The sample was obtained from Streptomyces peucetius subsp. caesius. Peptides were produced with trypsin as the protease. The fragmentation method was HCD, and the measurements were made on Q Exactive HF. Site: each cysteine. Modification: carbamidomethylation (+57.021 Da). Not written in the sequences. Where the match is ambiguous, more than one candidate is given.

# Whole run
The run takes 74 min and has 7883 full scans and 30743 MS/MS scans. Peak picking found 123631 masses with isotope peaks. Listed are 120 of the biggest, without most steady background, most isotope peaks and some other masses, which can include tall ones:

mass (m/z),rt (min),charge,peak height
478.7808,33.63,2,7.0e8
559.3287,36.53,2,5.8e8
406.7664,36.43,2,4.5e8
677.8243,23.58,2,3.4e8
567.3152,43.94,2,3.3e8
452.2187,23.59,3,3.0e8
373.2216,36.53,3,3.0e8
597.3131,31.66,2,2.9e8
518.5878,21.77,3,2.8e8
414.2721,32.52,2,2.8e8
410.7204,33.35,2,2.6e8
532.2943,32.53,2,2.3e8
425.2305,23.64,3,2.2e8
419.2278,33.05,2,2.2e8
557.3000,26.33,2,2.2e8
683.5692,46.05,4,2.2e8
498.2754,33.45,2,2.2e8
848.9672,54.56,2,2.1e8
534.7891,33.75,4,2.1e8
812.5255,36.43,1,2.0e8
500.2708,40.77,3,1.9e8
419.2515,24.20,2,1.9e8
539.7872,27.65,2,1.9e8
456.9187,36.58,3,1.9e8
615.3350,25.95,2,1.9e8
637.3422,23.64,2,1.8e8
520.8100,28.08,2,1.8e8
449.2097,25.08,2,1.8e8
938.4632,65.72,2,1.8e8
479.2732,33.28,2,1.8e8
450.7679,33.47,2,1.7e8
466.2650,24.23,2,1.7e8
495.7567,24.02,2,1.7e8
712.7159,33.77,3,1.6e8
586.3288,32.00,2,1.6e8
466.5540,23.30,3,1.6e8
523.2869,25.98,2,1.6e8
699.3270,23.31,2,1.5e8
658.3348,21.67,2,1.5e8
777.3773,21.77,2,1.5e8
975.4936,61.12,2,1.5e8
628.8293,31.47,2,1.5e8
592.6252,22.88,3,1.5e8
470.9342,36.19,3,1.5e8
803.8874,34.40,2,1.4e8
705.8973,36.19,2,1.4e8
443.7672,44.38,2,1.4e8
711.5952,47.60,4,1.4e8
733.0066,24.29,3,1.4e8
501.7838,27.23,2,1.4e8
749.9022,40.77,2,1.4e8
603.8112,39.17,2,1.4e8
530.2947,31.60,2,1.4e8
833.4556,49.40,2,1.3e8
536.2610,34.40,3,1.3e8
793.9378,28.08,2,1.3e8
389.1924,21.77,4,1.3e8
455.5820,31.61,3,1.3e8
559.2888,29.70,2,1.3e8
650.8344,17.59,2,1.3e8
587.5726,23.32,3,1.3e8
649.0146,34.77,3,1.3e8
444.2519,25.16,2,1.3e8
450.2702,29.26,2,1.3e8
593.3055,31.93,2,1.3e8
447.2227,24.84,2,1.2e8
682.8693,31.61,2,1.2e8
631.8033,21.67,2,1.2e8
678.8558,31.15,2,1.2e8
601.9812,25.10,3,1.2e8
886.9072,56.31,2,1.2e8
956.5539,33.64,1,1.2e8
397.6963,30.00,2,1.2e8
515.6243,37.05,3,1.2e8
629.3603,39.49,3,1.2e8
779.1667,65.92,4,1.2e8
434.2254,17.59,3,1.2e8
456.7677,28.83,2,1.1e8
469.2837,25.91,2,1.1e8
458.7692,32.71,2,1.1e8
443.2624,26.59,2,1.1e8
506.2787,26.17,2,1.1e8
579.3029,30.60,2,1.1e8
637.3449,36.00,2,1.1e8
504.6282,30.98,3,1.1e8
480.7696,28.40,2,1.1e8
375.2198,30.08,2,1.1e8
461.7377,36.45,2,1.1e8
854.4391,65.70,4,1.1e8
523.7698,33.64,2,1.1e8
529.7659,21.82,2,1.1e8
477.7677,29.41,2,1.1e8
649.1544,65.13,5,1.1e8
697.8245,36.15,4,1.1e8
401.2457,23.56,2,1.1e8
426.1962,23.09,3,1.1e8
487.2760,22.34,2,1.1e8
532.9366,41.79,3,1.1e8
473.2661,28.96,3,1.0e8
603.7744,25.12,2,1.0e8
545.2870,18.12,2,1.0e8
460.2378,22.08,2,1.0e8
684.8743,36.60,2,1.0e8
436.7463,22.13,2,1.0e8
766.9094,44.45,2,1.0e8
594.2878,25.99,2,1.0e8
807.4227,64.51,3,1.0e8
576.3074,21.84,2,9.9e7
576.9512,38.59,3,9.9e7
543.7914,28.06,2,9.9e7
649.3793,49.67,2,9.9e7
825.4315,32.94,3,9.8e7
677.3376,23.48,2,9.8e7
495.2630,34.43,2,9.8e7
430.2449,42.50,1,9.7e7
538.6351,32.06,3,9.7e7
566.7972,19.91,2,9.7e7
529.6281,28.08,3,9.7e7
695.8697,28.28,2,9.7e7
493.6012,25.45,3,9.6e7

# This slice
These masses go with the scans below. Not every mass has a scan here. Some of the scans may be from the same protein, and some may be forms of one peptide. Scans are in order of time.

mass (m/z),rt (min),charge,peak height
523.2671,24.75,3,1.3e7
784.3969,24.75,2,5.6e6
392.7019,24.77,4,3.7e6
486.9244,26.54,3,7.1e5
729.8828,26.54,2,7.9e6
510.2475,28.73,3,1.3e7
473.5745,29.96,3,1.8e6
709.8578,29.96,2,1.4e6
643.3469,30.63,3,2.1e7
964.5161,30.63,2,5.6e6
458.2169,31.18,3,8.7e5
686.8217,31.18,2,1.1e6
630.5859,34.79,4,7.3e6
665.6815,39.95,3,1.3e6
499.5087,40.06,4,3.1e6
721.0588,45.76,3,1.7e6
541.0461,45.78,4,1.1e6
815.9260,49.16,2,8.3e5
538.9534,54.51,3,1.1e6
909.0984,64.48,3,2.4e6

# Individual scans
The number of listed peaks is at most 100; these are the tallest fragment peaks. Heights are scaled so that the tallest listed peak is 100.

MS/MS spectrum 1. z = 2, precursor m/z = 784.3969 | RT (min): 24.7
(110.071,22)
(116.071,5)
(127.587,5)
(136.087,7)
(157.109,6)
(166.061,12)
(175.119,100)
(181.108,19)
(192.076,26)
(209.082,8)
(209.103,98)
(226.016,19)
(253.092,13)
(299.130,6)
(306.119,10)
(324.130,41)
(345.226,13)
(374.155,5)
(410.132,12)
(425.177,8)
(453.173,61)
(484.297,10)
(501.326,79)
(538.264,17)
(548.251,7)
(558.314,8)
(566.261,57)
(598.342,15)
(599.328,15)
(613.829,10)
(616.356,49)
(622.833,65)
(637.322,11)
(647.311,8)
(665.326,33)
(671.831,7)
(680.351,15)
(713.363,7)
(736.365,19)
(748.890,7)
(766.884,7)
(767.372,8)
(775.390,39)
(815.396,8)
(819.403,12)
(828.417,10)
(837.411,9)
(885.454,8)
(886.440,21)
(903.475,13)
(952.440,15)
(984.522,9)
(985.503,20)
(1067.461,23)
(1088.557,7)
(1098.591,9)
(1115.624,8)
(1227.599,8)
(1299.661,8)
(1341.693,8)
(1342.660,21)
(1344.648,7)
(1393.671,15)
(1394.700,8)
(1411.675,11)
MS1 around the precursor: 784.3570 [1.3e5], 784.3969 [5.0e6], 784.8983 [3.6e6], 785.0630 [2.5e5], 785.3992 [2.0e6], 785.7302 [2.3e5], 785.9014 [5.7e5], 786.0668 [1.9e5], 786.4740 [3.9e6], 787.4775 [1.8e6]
Putative peptide: AHDEIVATDDGIRR (confidence 99%)
What each peak is: 175.119 y1; 209.103 b2; 501.326 y4; 622.833 y11(2+); 453.173 b4; 566.261 b5; 616.356 y5; 324.130 b3; 775.390 precursor-H2O(2+); 665.326 b6; 1067.461 b10; 110.071 imm H; 1342.660 y12-NH3; 886.440 y8-NH3; 985.503 y9-NH3; 736.365 b7; 181.108 a2; 538.264 a5; 680.351 y12(2+); 1393.671 b13; 599.328 y5-NH3; 598.342 y5-H2O; 952.440 b9; 253.092 internal HD; 903.475 y8; 819.403 b8-H2O; 306.119 b3-H2O; 484.297 y4-NH3; 613.829 y11-H2O(2+); 1098.591 y10-NH3; 984.522 y9-H2O; 837.411 b8; 1341.693 y12-H2O; 647.311 b6-H2O; 558.314 y10(2+); 1115.624 y10; 815.396 y7-NH3; 885.454 y8-H2O; 425.177 a4; 713.363 y6-H2O; 548.251 b5-H2O; 671.831 y12-NH3(2+); 157.109 y1-H2O

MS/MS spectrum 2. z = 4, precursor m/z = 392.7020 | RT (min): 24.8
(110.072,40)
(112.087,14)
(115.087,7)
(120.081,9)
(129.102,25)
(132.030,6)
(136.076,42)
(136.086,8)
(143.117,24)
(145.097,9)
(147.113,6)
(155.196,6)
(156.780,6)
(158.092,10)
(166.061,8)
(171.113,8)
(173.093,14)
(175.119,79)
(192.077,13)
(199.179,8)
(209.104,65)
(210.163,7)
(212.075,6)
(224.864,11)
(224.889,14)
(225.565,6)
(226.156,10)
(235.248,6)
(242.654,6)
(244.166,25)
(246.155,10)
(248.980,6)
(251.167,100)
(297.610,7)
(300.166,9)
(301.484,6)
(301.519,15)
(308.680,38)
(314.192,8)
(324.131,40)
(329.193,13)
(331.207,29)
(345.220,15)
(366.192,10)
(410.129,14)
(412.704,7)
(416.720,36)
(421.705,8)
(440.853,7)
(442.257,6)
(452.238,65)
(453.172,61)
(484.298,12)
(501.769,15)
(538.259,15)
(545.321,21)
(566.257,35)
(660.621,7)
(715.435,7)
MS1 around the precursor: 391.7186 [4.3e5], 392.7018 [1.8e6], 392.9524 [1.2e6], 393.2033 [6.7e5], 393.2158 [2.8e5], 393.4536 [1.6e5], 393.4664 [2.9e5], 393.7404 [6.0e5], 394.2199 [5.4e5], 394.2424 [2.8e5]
Same neutral mass as scan 1, in a different charge state and at about the same time. Shared peaks include scan 1's b2, b3, b4, b5 and y1.
Putative peptide: AHDEIVATDDGIRR (confidence 99%)
What each peak is: 251.167 y4(2+); 175.119 y1; 209.104 b2; 452.238 y8(2+); 453.172 b4; 110.072 imm H; 324.131 b3; 308.680 y5(2+); 416.720 y7(2+); 566.257 b5; 143.117 internal VA-CO; 501.769 y9(2+); 538.259 a5; 173.093 internal AT; 112.087 imm R-NH3; 484.298 y4-NH3; 366.192 y6(2+); 158.092 y1-NH3; 300.166 y5-NH3(2+); 145.097 internal AT-CO; 314.192 y2-NH3; 171.113 internal VA; 242.654 y4-NH3(2+)

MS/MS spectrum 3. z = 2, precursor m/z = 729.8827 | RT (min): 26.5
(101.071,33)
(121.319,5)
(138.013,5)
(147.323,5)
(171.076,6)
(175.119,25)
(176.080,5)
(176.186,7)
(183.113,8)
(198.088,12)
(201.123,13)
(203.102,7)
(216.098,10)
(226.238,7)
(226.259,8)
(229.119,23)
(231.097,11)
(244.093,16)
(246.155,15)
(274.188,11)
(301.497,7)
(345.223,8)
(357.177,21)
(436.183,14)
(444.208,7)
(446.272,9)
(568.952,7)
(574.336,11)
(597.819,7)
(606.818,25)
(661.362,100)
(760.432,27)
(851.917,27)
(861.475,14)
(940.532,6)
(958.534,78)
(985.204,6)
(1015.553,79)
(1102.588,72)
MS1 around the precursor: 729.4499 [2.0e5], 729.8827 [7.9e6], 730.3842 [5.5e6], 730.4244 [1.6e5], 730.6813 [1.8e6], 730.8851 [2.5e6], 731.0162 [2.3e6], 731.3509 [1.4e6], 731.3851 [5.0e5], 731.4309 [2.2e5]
Putative peptide: LDQSGPTVSQTVAR (confidence 99%)
What each peak is: 661.362 y6; 1015.553 y10; 958.534 y9; 1102.588 y11; 101.071 imm Q; 760.432 y7; 606.818 y12-H2O(2+); 175.119 y1; 229.119 b2; 357.177 b3; 244.093 internal DQ; 246.155 y2; 861.475 y8; 201.123 a2; 198.088 internal QS-H2O; 574.336 y5; 216.098 internal QS; 446.272 y4; 345.223 y3; 444.208 b4; 940.532 y9-H2O

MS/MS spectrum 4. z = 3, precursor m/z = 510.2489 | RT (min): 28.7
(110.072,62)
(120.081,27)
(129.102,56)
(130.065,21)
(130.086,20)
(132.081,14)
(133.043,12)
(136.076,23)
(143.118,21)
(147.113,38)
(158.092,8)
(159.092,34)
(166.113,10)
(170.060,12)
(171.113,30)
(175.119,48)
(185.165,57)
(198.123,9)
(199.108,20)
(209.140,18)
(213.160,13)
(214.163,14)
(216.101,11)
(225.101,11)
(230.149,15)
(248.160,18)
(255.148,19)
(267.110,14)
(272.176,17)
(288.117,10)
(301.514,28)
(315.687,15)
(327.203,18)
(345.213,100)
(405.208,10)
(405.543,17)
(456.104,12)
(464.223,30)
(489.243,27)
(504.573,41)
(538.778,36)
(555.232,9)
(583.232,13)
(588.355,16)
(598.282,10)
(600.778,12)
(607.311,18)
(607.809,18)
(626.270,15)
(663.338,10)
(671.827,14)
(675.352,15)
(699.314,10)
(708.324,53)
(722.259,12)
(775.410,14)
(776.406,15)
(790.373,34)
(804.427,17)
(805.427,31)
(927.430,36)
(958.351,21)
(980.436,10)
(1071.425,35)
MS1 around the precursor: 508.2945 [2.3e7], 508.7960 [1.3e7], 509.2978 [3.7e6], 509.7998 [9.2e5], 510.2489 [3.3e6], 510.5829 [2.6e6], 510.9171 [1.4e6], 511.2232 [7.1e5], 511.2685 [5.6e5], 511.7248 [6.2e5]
Putative peptide: WEHVMSEAVERR (confidence 99%)
What each peak is: 110.072 imm H; 175.119 y1; 504.573 precursor-NH3(3+); 538.778 y9(2+); 159.092 imm W; 489.243 y8(2+); 607.809 y10(2+) M+1; 607.311 y10(2+); 315.687 y5(2+); 671.827 y11(2+); 405.208 y10(3+); 166.113 y2(2+); 288.117 internal SEA; 158.092 y1-NH3

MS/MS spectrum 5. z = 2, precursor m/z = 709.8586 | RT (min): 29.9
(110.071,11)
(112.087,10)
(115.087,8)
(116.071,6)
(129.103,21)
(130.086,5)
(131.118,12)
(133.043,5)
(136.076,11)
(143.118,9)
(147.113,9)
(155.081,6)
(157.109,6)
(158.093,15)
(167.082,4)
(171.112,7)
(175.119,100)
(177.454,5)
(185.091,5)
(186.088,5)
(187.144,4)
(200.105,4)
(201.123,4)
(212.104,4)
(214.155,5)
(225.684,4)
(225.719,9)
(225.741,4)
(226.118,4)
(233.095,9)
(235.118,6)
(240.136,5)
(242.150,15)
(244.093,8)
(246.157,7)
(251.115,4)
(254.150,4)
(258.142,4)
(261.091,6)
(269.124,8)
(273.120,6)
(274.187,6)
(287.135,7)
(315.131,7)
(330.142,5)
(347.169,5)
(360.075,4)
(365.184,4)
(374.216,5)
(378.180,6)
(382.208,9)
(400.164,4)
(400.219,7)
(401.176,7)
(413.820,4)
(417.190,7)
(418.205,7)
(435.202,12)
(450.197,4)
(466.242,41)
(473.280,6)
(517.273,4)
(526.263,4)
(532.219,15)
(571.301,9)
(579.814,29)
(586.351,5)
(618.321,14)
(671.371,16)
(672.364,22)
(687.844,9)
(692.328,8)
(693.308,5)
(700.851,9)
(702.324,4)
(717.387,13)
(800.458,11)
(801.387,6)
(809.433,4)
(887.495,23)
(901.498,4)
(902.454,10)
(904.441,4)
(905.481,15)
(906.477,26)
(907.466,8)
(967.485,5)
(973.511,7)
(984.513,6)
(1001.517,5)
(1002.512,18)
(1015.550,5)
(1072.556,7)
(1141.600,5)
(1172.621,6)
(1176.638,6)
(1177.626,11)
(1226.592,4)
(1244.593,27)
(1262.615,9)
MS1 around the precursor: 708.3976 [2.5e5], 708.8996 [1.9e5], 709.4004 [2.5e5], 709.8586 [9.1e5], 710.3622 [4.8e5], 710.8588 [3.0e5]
Putative peptide: MERDGLVTVAGDR (confidence 99%)
What each peak is: 175.119 y1; 579.814 y11(2+); 1244.593 b12; 887.495 y9; 1002.512 y10; 158.093 y1-NH3; 532.219 b4; 618.321 y6; 717.387 y7; 112.087 imm R-NH3; 700.851 precursor-H2O(2+); 143.118 internal GL-CO; 233.095 a2; 571.301 y11-NH3(2+); 244.093 internal AGD; 171.112 internal GL; 973.511 a9; 418.205 y4; 1072.556 b10; 401.176 y4-NH3; 417.190 b3; 801.387 b7; 273.120 y2-NH3; 157.109 y1-H2O; 261.091 b2; 984.513 y10-H2O; 1001.517 b9; 330.142 y3-NH3; 1141.600 y11-NH3; 347.169 y3; 400.164 b3-NH3; 517.273 y5; 1226.592 b12-H2O; 702.324 b6; 201.123 internal VT

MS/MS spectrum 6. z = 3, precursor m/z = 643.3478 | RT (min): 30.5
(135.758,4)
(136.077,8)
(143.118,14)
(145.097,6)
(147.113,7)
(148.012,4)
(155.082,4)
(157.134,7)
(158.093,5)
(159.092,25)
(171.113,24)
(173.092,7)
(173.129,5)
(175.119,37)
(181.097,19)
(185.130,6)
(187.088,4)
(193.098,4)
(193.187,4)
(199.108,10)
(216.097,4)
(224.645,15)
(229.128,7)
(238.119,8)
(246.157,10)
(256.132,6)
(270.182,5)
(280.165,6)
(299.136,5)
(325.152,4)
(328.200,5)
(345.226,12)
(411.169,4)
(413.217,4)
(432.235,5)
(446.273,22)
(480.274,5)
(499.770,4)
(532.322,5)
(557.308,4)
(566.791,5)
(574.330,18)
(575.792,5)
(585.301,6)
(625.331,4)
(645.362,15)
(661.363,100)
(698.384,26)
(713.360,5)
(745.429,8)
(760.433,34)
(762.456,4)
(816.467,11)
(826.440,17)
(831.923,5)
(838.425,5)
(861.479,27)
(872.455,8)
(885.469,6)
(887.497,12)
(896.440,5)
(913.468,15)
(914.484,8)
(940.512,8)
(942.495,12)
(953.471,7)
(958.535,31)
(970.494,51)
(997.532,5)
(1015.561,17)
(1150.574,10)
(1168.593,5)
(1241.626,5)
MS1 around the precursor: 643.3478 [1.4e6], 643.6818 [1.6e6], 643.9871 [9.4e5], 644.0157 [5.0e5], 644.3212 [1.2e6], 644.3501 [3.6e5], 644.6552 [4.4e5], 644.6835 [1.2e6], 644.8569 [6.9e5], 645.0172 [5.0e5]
Relative to scan 3, the neutral mass is about 469.27 Da heavier. The peaks in common include scan 3's y3, y4, y5, y6, y7, y8, y9 and y10. Moved by the same mass: scan 3's b2 to 698.384 (b6 here), b3 to 826.440 (b7 here), b4 to 913.468 (b8 here).
Putative peptide: IAERLDQSGPTVSQTVAR (confidence 99%)
What each peak is: 661.363 y6; 970.494 b9; 175.119 y1; 760.433 y7; 958.535 y9; 861.479 y8; 698.384 b6; 171.113 internal VA; 446.273 y4; 181.097 internal PT-H2O; 574.330 y5; 826.440 b7; 1015.561 y10; 913.468 b8; 143.118 internal VA-CO; 942.495 a9; 345.226 y3; 1150.574 b11-H2O; 246.157 y2; 199.108 internal PT; 238.119 internal GPT-H2O; 872.455 y16(2+); 940.512 y9-H2O; 157.134 a2; 953.471 b9-NH3; 229.128 y2-NH3; 185.130 b2; 256.132 internal GPT; 328.200 y3-NH3; 1168.593 b11; 575.792 b11-H2O(2+); 896.440 b8-NH3; 997.532 y10-H2O; 158.093 y1-NH3; 499.770 y10-NH3(2+); 155.082 internal GP; 557.308 y5-NH3; 625.331 b12-H2O(2+); 216.097 internal QS

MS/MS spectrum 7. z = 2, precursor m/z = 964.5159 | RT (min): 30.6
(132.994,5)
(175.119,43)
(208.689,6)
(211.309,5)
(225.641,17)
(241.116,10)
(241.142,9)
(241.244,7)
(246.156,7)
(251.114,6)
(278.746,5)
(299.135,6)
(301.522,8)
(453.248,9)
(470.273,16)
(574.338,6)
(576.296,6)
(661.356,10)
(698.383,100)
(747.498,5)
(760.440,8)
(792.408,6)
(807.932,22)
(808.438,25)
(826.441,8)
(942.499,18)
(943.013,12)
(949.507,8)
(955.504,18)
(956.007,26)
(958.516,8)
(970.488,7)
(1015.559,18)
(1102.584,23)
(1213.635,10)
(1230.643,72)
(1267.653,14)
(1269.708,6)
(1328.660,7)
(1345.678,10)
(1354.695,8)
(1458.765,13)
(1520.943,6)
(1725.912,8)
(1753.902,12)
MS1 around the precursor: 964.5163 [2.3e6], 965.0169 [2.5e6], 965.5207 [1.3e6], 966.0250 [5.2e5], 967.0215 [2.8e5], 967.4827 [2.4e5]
The same neutral mass as scan 6, at another charge and at about the same time. The peaks in common include that scan's b9, y1, y2, y5, y6, y7, y9 and y10.
Putative peptide: IAERLDQSGPTVSQTVAR (confidence 99%)
What each peak is: 698.383 b6; 1230.643 y12; 175.119 y1; 956.007 precursor-NH3(2+); 808.438 b7-H2O; 1102.584 y11; 807.932 y15(2+); 955.504 precursor-H2O(2+); 942.499 a9; 1015.559 y10; 470.273 b4; 1267.653 b12; 1458.765 y14; 1753.902 b17; 661.356 y6; 1213.635 y12-NH3; 1345.678 y13; 453.248 b4-NH3; 958.516 y9; 826.441 b7; 1354.695 b13; 1725.912 y16-H2O; 760.440 y7; 970.488 b9; 1328.660 y13-NH3; 246.156 y2; 792.408 b15(2+); 574.338 y5; 576.296 b11-NH3(2+)

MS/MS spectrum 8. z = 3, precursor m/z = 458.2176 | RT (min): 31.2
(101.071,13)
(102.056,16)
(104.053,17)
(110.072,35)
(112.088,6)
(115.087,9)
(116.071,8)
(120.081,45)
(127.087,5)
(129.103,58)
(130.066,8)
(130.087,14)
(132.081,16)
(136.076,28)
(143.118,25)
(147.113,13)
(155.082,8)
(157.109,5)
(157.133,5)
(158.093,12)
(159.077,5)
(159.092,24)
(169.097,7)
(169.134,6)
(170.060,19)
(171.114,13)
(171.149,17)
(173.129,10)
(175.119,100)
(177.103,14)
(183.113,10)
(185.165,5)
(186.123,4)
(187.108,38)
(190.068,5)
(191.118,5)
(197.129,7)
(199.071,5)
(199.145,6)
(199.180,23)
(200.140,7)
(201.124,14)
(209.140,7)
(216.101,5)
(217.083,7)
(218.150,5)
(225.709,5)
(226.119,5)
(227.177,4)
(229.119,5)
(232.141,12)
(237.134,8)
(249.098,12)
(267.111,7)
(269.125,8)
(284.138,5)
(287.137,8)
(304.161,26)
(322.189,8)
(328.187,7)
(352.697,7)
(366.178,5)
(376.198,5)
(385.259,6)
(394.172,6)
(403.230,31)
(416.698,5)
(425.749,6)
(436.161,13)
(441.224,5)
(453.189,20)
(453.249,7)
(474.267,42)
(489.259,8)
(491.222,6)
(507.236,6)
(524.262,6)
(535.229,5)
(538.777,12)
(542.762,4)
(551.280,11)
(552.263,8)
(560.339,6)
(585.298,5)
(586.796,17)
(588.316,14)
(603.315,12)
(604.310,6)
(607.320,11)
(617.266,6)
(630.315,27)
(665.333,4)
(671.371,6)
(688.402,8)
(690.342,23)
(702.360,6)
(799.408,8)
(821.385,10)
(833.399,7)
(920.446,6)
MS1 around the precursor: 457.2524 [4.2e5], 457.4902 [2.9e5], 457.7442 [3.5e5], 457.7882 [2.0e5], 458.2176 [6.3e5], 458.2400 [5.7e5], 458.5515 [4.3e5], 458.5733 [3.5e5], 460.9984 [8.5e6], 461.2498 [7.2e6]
Putative peptide: WEHVMSEAVER (confidence 99%)
What each peak is: 175.119 y1; 474.267 y4; 110.072 imm H; 403.230 y3; 304.161 y2; 159.092 imm W; 690.342 y6; 453.189 b3; 104.053 imm M; 102.056 imm E; 158.093 y1-NH3; 603.315 y5; 821.385 y7; 552.263 b4; 287.137 y2-NH3; 524.262 a4; 112.088 imm R-NH3; 920.446 y8; 585.298 y5-H2O; 157.109 y1-H2O; 366.178 internal EHV

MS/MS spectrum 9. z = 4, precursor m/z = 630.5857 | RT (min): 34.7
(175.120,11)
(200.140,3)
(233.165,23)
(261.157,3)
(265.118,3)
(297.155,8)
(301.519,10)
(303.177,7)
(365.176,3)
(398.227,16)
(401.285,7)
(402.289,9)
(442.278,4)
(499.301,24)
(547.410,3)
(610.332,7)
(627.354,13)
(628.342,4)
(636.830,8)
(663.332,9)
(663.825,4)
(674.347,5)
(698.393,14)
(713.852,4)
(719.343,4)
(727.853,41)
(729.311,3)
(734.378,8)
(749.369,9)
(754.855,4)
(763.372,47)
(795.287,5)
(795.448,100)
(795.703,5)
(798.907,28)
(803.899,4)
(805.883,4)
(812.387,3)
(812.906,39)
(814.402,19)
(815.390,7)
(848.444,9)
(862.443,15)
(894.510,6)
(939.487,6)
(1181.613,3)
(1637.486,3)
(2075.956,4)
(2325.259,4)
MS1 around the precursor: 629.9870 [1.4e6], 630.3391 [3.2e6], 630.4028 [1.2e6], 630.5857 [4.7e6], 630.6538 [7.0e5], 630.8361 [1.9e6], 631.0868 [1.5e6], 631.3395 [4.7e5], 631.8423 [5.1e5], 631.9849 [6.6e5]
Putative peptide: not identified

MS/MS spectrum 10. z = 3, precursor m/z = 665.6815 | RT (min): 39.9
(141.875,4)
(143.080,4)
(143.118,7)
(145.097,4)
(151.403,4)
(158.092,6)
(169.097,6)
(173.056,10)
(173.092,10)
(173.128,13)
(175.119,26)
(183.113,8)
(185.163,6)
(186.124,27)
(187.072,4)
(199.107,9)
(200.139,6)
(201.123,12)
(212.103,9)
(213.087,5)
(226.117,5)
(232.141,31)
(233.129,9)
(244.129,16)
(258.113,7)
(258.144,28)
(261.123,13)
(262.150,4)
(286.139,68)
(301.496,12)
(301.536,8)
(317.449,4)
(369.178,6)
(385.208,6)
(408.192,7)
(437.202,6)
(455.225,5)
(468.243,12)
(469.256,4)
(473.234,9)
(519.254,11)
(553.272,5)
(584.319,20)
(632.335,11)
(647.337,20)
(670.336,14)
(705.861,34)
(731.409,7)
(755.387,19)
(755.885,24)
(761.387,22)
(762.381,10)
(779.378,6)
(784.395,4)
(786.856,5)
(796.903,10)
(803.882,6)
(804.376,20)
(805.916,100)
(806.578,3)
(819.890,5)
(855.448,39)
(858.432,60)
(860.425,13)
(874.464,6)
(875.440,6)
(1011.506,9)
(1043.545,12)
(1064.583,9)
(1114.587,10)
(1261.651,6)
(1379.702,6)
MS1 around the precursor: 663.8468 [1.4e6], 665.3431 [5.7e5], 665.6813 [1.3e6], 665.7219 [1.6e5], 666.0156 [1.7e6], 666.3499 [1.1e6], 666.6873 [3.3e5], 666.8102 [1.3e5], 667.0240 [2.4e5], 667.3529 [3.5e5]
Putative peptide: DGLVTVAGDRHLELTGEGR (confidence 99%)
What each peak is: 805.916 y15(2+); 286.139 b3; 855.448 y16(2+); 705.861 y13(2+); 232.141 y2; 258.144 a3; 175.119 y1; 755.885 y14(2+) M+1; 761.387 y7; 584.319 y10(2+); 755.387 y14(2+); 670.336 y12(2+); 173.128 internal VT-CO; 201.123 internal VT; 468.243 b5-H2O; 519.254 y5; 632.335 y6; 796.903 y15-H2O(2+); 173.056 b2; 1011.506 y9; 183.113 internal VT-H2O; 874.464 y8; 385.208 b4; 158.092 y1-NH3; 187.072 internal GE

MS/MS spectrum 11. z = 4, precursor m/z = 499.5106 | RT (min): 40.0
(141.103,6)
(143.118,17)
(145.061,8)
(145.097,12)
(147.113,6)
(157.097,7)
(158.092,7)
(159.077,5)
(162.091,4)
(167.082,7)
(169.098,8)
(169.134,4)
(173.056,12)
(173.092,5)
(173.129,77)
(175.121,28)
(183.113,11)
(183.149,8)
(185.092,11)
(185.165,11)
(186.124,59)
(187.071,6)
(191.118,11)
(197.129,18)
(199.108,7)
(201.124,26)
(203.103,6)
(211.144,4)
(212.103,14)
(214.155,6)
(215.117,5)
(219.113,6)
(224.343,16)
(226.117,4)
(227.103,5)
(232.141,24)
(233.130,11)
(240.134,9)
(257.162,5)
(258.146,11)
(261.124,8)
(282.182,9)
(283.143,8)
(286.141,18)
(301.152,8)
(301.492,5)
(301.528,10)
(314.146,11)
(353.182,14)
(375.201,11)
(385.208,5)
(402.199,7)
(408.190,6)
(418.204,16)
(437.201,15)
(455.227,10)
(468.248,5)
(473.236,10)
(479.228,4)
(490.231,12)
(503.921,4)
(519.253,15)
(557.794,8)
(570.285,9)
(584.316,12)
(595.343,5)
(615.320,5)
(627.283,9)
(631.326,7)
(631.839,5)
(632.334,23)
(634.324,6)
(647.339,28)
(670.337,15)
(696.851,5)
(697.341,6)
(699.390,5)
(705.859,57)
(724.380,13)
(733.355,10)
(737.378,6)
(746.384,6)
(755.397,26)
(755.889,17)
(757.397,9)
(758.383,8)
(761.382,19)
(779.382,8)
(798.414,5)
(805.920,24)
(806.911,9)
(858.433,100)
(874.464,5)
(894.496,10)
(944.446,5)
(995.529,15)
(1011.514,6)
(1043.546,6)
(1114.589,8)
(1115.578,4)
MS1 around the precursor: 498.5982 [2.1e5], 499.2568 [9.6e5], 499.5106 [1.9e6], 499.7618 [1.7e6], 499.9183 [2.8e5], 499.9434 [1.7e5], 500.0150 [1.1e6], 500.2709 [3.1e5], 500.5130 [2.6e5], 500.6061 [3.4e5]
The same neutral mass as scan 10, in a different charge state and at about the same time. The peaks in common include scan 10's y7, y8, y9, y10(2+), y12(2+), y13(2+), y14(2+) and y15(2+).
Putative peptide: DGLVTVAGDRHLELTGEGR (confidence 90%)
What each peak is: 705.859 y13(2+); 175.121 y1; 755.397 y14(2+); 805.920 y15(2+); 232.141 y2; 632.334 y6; 761.382 y7; 286.141 b3; 418.204 y4; 670.337 y12(2+); 519.253 y5; 584.316 y10(2+); 173.056 b2; 258.146 a3; 145.061 a2; 158.092 y1-NH3; 697.341 y13-NH3(2+); 746.384 y14-H2O(2+); 1011.514 y9; 696.851 y13-H2O(2+); 468.248 b5-H2O; 615.320 y6-NH3; 874.464 y8; 385.208 b4; 215.117 y2-NH3; 503.921 y14(3+)

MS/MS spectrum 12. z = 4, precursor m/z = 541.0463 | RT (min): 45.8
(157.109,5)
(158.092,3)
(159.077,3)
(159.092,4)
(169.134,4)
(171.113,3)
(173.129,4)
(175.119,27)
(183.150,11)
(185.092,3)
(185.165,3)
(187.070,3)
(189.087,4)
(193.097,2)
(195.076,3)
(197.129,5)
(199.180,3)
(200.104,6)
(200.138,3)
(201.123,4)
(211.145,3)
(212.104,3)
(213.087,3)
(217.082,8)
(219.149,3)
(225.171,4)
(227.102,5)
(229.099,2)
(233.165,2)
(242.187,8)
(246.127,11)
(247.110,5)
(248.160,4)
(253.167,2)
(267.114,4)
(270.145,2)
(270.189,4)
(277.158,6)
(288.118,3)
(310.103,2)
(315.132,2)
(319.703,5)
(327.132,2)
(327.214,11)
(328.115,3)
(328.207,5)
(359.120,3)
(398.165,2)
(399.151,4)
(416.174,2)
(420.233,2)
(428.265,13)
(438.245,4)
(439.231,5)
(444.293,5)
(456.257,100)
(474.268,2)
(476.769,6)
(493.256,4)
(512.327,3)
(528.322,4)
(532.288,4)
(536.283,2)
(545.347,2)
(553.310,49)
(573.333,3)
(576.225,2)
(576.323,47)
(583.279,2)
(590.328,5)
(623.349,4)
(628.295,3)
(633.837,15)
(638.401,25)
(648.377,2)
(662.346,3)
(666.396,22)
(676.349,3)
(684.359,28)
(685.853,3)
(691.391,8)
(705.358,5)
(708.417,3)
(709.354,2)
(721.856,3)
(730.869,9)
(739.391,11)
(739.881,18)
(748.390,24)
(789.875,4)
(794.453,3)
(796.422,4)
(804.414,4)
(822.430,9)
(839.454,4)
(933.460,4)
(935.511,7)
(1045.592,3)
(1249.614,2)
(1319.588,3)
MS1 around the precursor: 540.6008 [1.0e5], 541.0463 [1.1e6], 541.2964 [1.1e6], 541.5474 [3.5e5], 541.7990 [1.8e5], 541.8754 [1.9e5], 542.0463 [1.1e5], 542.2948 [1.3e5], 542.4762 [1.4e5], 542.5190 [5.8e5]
Putative peptide: RIGEPIQTDAQLMYTLRR (confidence 99%)
What each peak is: 456.257 b4; 553.310 b5; 576.323 y9(2+); 684.359 y11(2+); 175.119 y1; 638.401 a6; 748.390 y12(2+); 666.396 b6; 739.881 y12-NH3(2+); 633.837 y10(2+); 428.265 a4; 739.391 y12-H2O(2+); 327.214 b3; 183.150 internal PI-CO; 822.430 y6-NH3; 691.391 y5-NH3; 217.082 internal TD; 935.511 y7-NH3; 277.158 b5(2+); 200.104 internal AQ; 476.769 y7(2+); 157.109 y1-H2O; 227.102 internal EP; 439.231 b4-NH3; 438.245 b4-H2O; 528.322 y4-NH3; 270.189 b2; 839.454 y6; 189.087 internal TD-CO; 796.422 y13-NH3(2+); 794.453 b7; 158.092 y1-NH3; 211.145 internal PI; 288.118 internal TDA; 708.417 y5; 159.077 internal GE-CO; 187.070 internal GE; 171.113 internal IG; 315.132 internal DAQ; 545.347 y4; 648.377 b6-H2O; 253.167 b2-NH3; 420.233 y6(2+); 536.283 b5-NH3

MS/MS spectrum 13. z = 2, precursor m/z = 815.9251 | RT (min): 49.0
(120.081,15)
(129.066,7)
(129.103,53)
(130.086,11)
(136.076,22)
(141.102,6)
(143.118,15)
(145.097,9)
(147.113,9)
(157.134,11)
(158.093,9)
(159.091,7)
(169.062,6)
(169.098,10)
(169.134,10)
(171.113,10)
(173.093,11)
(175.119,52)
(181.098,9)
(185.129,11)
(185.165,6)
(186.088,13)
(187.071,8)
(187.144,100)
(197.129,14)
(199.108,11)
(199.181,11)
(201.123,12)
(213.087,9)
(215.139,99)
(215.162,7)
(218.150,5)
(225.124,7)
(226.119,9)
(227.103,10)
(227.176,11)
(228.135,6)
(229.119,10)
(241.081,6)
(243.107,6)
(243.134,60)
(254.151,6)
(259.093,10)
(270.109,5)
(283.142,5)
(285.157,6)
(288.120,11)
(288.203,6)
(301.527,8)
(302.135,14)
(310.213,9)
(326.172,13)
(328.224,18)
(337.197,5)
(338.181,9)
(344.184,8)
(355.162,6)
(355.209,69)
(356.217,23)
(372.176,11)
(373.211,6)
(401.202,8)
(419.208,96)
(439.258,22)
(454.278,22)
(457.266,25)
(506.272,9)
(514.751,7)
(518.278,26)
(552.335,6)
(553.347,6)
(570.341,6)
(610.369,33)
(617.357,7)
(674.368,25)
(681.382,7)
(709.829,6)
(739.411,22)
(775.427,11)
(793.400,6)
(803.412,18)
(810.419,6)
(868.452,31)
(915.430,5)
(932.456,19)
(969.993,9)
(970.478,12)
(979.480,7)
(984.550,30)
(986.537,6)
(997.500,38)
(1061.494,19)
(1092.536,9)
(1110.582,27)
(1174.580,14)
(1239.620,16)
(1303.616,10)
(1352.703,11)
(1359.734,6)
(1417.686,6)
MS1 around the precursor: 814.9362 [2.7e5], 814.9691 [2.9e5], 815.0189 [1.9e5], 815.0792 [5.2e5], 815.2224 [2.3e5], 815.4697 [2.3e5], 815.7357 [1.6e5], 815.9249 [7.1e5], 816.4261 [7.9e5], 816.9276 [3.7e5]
Putative peptide: TILELEEEGVVPM[+15.9949]R (confidence 99%)
What each peak is: 187.144 a2; 215.139 b2; 419.208 y3; 355.209 y3-CH4SO; 175.119 y1; 997.500 y9-CH4SO; 610.369 y6-CH4SO; 868.452 y8-CH4SO; 1110.582 y10-CH4SO; 518.278 y4; 457.266 b4; 674.368 y6; 356.217 internal ILE; 454.278 y4-CH4SO; 439.258 b4-H2O; 739.411 y7-CH4SO; 1061.494 y9; 932.456 y8; 328.224 b3; 803.412 y7; 1239.620 y11-CH4SO; 197.129 b2-H2O; 1174.580 y10; 372.176 internal ELE; 1352.703 y12-CH4SO; 1303.616 y11; 158.093 y1-NH3; 310.213 b3-H2O; 681.382 b6-H2O; 553.347 y5-CH4SO; 552.335 b5-H2O; 810.419 b7-H2O; 915.430 y8-NH3

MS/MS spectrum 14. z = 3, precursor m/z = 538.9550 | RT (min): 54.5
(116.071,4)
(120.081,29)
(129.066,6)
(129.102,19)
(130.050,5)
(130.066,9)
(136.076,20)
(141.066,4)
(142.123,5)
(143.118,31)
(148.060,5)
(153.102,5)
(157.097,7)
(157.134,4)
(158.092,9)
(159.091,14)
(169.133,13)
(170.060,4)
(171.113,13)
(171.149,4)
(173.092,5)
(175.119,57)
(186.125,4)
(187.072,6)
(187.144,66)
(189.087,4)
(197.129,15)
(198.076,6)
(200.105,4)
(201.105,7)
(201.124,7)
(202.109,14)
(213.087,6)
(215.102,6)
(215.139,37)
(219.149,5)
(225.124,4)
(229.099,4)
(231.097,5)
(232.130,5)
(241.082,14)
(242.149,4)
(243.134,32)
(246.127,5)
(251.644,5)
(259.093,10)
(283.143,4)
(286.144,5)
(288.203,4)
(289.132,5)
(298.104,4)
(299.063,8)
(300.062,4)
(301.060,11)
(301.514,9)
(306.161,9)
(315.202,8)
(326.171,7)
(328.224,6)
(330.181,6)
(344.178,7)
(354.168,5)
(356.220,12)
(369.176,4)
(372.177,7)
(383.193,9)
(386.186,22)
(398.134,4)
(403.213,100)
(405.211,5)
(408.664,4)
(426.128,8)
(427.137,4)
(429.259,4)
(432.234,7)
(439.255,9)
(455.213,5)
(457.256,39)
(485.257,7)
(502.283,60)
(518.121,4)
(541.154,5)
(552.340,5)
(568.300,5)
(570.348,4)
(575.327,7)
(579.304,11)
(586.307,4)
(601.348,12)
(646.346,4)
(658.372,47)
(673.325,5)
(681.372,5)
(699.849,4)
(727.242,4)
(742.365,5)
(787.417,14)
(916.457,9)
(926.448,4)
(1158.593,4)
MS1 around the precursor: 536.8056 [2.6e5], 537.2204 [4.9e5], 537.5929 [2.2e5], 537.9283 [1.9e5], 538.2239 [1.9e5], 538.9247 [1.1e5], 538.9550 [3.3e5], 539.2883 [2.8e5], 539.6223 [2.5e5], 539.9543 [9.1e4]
Relative to scan 13, the neutral mass is about 15.99 Da lighter. Shared peaks include that scan's b2, b3 and y1. Shifted by that mass: that scan's y3 to 403.213, y4 to 502.283, y6 to 658.372, y7 to 787.417, y8 to 916.457.
Putative peptide: TILELEEEGVVPMR (confidence 99%)
What each peak is: 403.213 y3; 187.144 a2; 502.283 y4; 175.119 y1; 658.372 y6; 215.139 b2; 243.134 y4-NH3(2+); 386.186 y3-NH3; 129.102 internal GV-CO; 197.129 b2-H2O; 241.082 internal EE-H2O; 202.109 y3(2+); 787.417 y7; 601.348 y5; 356.220 internal ILE; 259.093 internal EE; 439.255 b4-H2O; 158.092 y1-NH3; 306.161 y2; 916.457 y8; 157.097 internal GV; 372.177 internal ELE; 485.257 y4-NH3; 201.105 internal PM-CO; 328.224 b3; 187.072 internal EG; 231.097 internal EE-CO; 289.132 y2-NH3; 552.340 b5-H2O; 251.644 y4(2+); 354.168 internal ELE-H2O; 229.099 internal PM; 570.348 b5; 1158.593 y10

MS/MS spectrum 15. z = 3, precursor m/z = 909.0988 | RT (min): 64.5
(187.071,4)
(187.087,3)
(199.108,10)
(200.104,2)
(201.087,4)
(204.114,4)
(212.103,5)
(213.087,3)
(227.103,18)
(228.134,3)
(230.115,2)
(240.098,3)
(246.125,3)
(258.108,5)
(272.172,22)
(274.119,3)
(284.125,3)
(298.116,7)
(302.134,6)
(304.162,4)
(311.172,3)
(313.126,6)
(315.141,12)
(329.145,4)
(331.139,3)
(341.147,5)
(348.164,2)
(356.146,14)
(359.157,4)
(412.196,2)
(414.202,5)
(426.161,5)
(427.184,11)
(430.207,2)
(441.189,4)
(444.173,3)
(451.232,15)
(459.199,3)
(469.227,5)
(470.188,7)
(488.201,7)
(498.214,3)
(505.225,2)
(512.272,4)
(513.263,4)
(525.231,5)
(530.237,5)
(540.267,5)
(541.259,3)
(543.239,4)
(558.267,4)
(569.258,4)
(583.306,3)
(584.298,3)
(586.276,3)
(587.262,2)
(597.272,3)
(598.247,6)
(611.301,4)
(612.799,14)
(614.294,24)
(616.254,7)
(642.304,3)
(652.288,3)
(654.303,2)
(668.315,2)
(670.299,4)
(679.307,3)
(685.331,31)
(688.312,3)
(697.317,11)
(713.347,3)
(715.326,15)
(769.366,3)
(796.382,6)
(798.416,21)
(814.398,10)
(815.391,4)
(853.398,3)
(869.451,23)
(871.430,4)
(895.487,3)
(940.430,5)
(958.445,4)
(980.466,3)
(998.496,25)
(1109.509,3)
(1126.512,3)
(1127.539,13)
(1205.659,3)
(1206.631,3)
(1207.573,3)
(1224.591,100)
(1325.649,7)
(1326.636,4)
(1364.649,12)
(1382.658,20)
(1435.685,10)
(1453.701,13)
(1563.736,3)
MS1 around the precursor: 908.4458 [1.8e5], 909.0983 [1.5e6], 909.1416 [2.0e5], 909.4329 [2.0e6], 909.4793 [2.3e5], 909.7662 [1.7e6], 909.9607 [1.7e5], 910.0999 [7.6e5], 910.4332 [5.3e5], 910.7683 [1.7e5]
Putative peptide: TAEGEQVVGSWQAGTPEEALAYFER (confidence 99%)
What each peak is: 1224.591 y10; 685.331 y5; 998.496 y8; 614.294 y4; 869.451 y7; 798.416 y6; 1382.658 y12; 227.103 internal PE; 451.232 y3; 715.326 b7; 356.146 internal PEE; 612.799 y10(2+); 1453.701 y13; 1127.539 y9; 1364.649 y12-H2O; 427.184 internal PEEA; 697.317 b7-H2O; 199.108 internal TP; 1435.685 y13-H2O; 814.398 b8; 488.201 b5; 470.188 b5-H2O; 1325.649 y11; 616.254 b6; 302.134 b3; 598.247 b6-H2O; 796.382 b8-H2O; 258.108 internal EQ; 212.103 internal AGT-H2O; 540.267 internal PEEAL; 414.202 internal GEQV; 940.430 b10-H2O; 341.147 b4-H2O; 187.071 internal EG; 958.445 b10; 201.087 internal AE; 304.162 y2; 611.301 internal PEEALA; 359.157 b4; 459.199 internal GSWQ; 444.173 internal EGEQ; 240.098 internal EQ-H2O; 1563.736 y14-H2O; 331.139 internal GSW; 228.134 internal QV; 274.119 internal SW; 1126.512 b11-H2O; 597.272 y4-NH3; 246.125 internal SW-CO; 853.398 b9-H2O; 284.125 b3-H2O; 1207.573 y10-NH3; 200.104 internal QA; 430.207 internal VGSW; 230.115 internal AGT

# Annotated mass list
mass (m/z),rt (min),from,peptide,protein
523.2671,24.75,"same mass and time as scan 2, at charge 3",AHDEIVATDDGIRR,-
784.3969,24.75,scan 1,AHDEIVATDDGIRR,-
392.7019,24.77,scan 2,AHDEIVATDDGIRR,-
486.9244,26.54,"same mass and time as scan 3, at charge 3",LDQSGPTVSQTVAR,Metal-dependent transcriptional regulator (A0ABY6I7T7)
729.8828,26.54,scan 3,LDQSGPTVSQTVAR,Metal-dependent transcriptional regulator (A0ABY6I7T7)
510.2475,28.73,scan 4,WEHVMSEAVERR,Metal-dependent transcriptional regulator (A0ABY6I7T7)
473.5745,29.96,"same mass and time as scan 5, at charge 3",MERDGLVTVAGDR,Metal-dependent transcriptional regulator (A0ABY6I7T7)
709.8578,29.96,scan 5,MERDGLVTVAGDR,Metal-dependent transcriptional regulator (A0ABY6I7T7)
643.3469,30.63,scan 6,IAERLDQSGPTVSQTVAR,Metal-dependent transcriptional regulator (A0ABY6I7T7)
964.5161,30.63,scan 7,IAERLDQSGPTVSQTVAR,Metal-dependent transcriptional regulator (A0ABY6I7T7)
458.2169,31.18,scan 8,WEHVMSEAVER,Metal-dependent transcriptional regulator (A0ABY6I7T7)
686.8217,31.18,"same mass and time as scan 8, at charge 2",WEHVMSEAVER,Metal-dependent transcriptional regulator (A0ABY6I7T7)
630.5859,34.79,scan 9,unlabelled,-
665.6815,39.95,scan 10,DGLVTVAGDRHLELTGEGR,Metal-dependent transcriptional regulator (A0ABY6I7T7)
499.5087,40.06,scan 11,DGLVTVAGDRHLELTGEGR,Metal-dependent transcriptional regulator (A0ABY6I7T7)
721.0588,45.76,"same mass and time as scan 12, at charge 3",RIGEPIQTDAQLMYTLRR,Metal-dependent transcriptional regulator (A0ABY6I7T7)
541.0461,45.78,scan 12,RIGEPIQTDAQLMYTLRR,Metal-dependent transcriptional regulator (A0ABY6I7T7)
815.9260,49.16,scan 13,TILELEEEGVVPM[+15.9949]R,Metal-dependent transcriptional regulator (A0ABY6I7T7)
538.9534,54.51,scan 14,TILELEEEGVVPMR,Metal-dependent transcriptional regulator (A0ABY6I7T7)
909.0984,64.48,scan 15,TAEGEQVVGSWQAGTPEEALAYFER,-

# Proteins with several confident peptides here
- Scans 3, 4, 5, 6, 7, 8, 10, 11, 12, 13 and 14: 8 peptides of Metal-dependent transcriptional regulator (OGH68_15805, A0ABY6I7T7). These scans cover residues 14-27, 30-69, 104-115 and 171-188 of its 230 residues.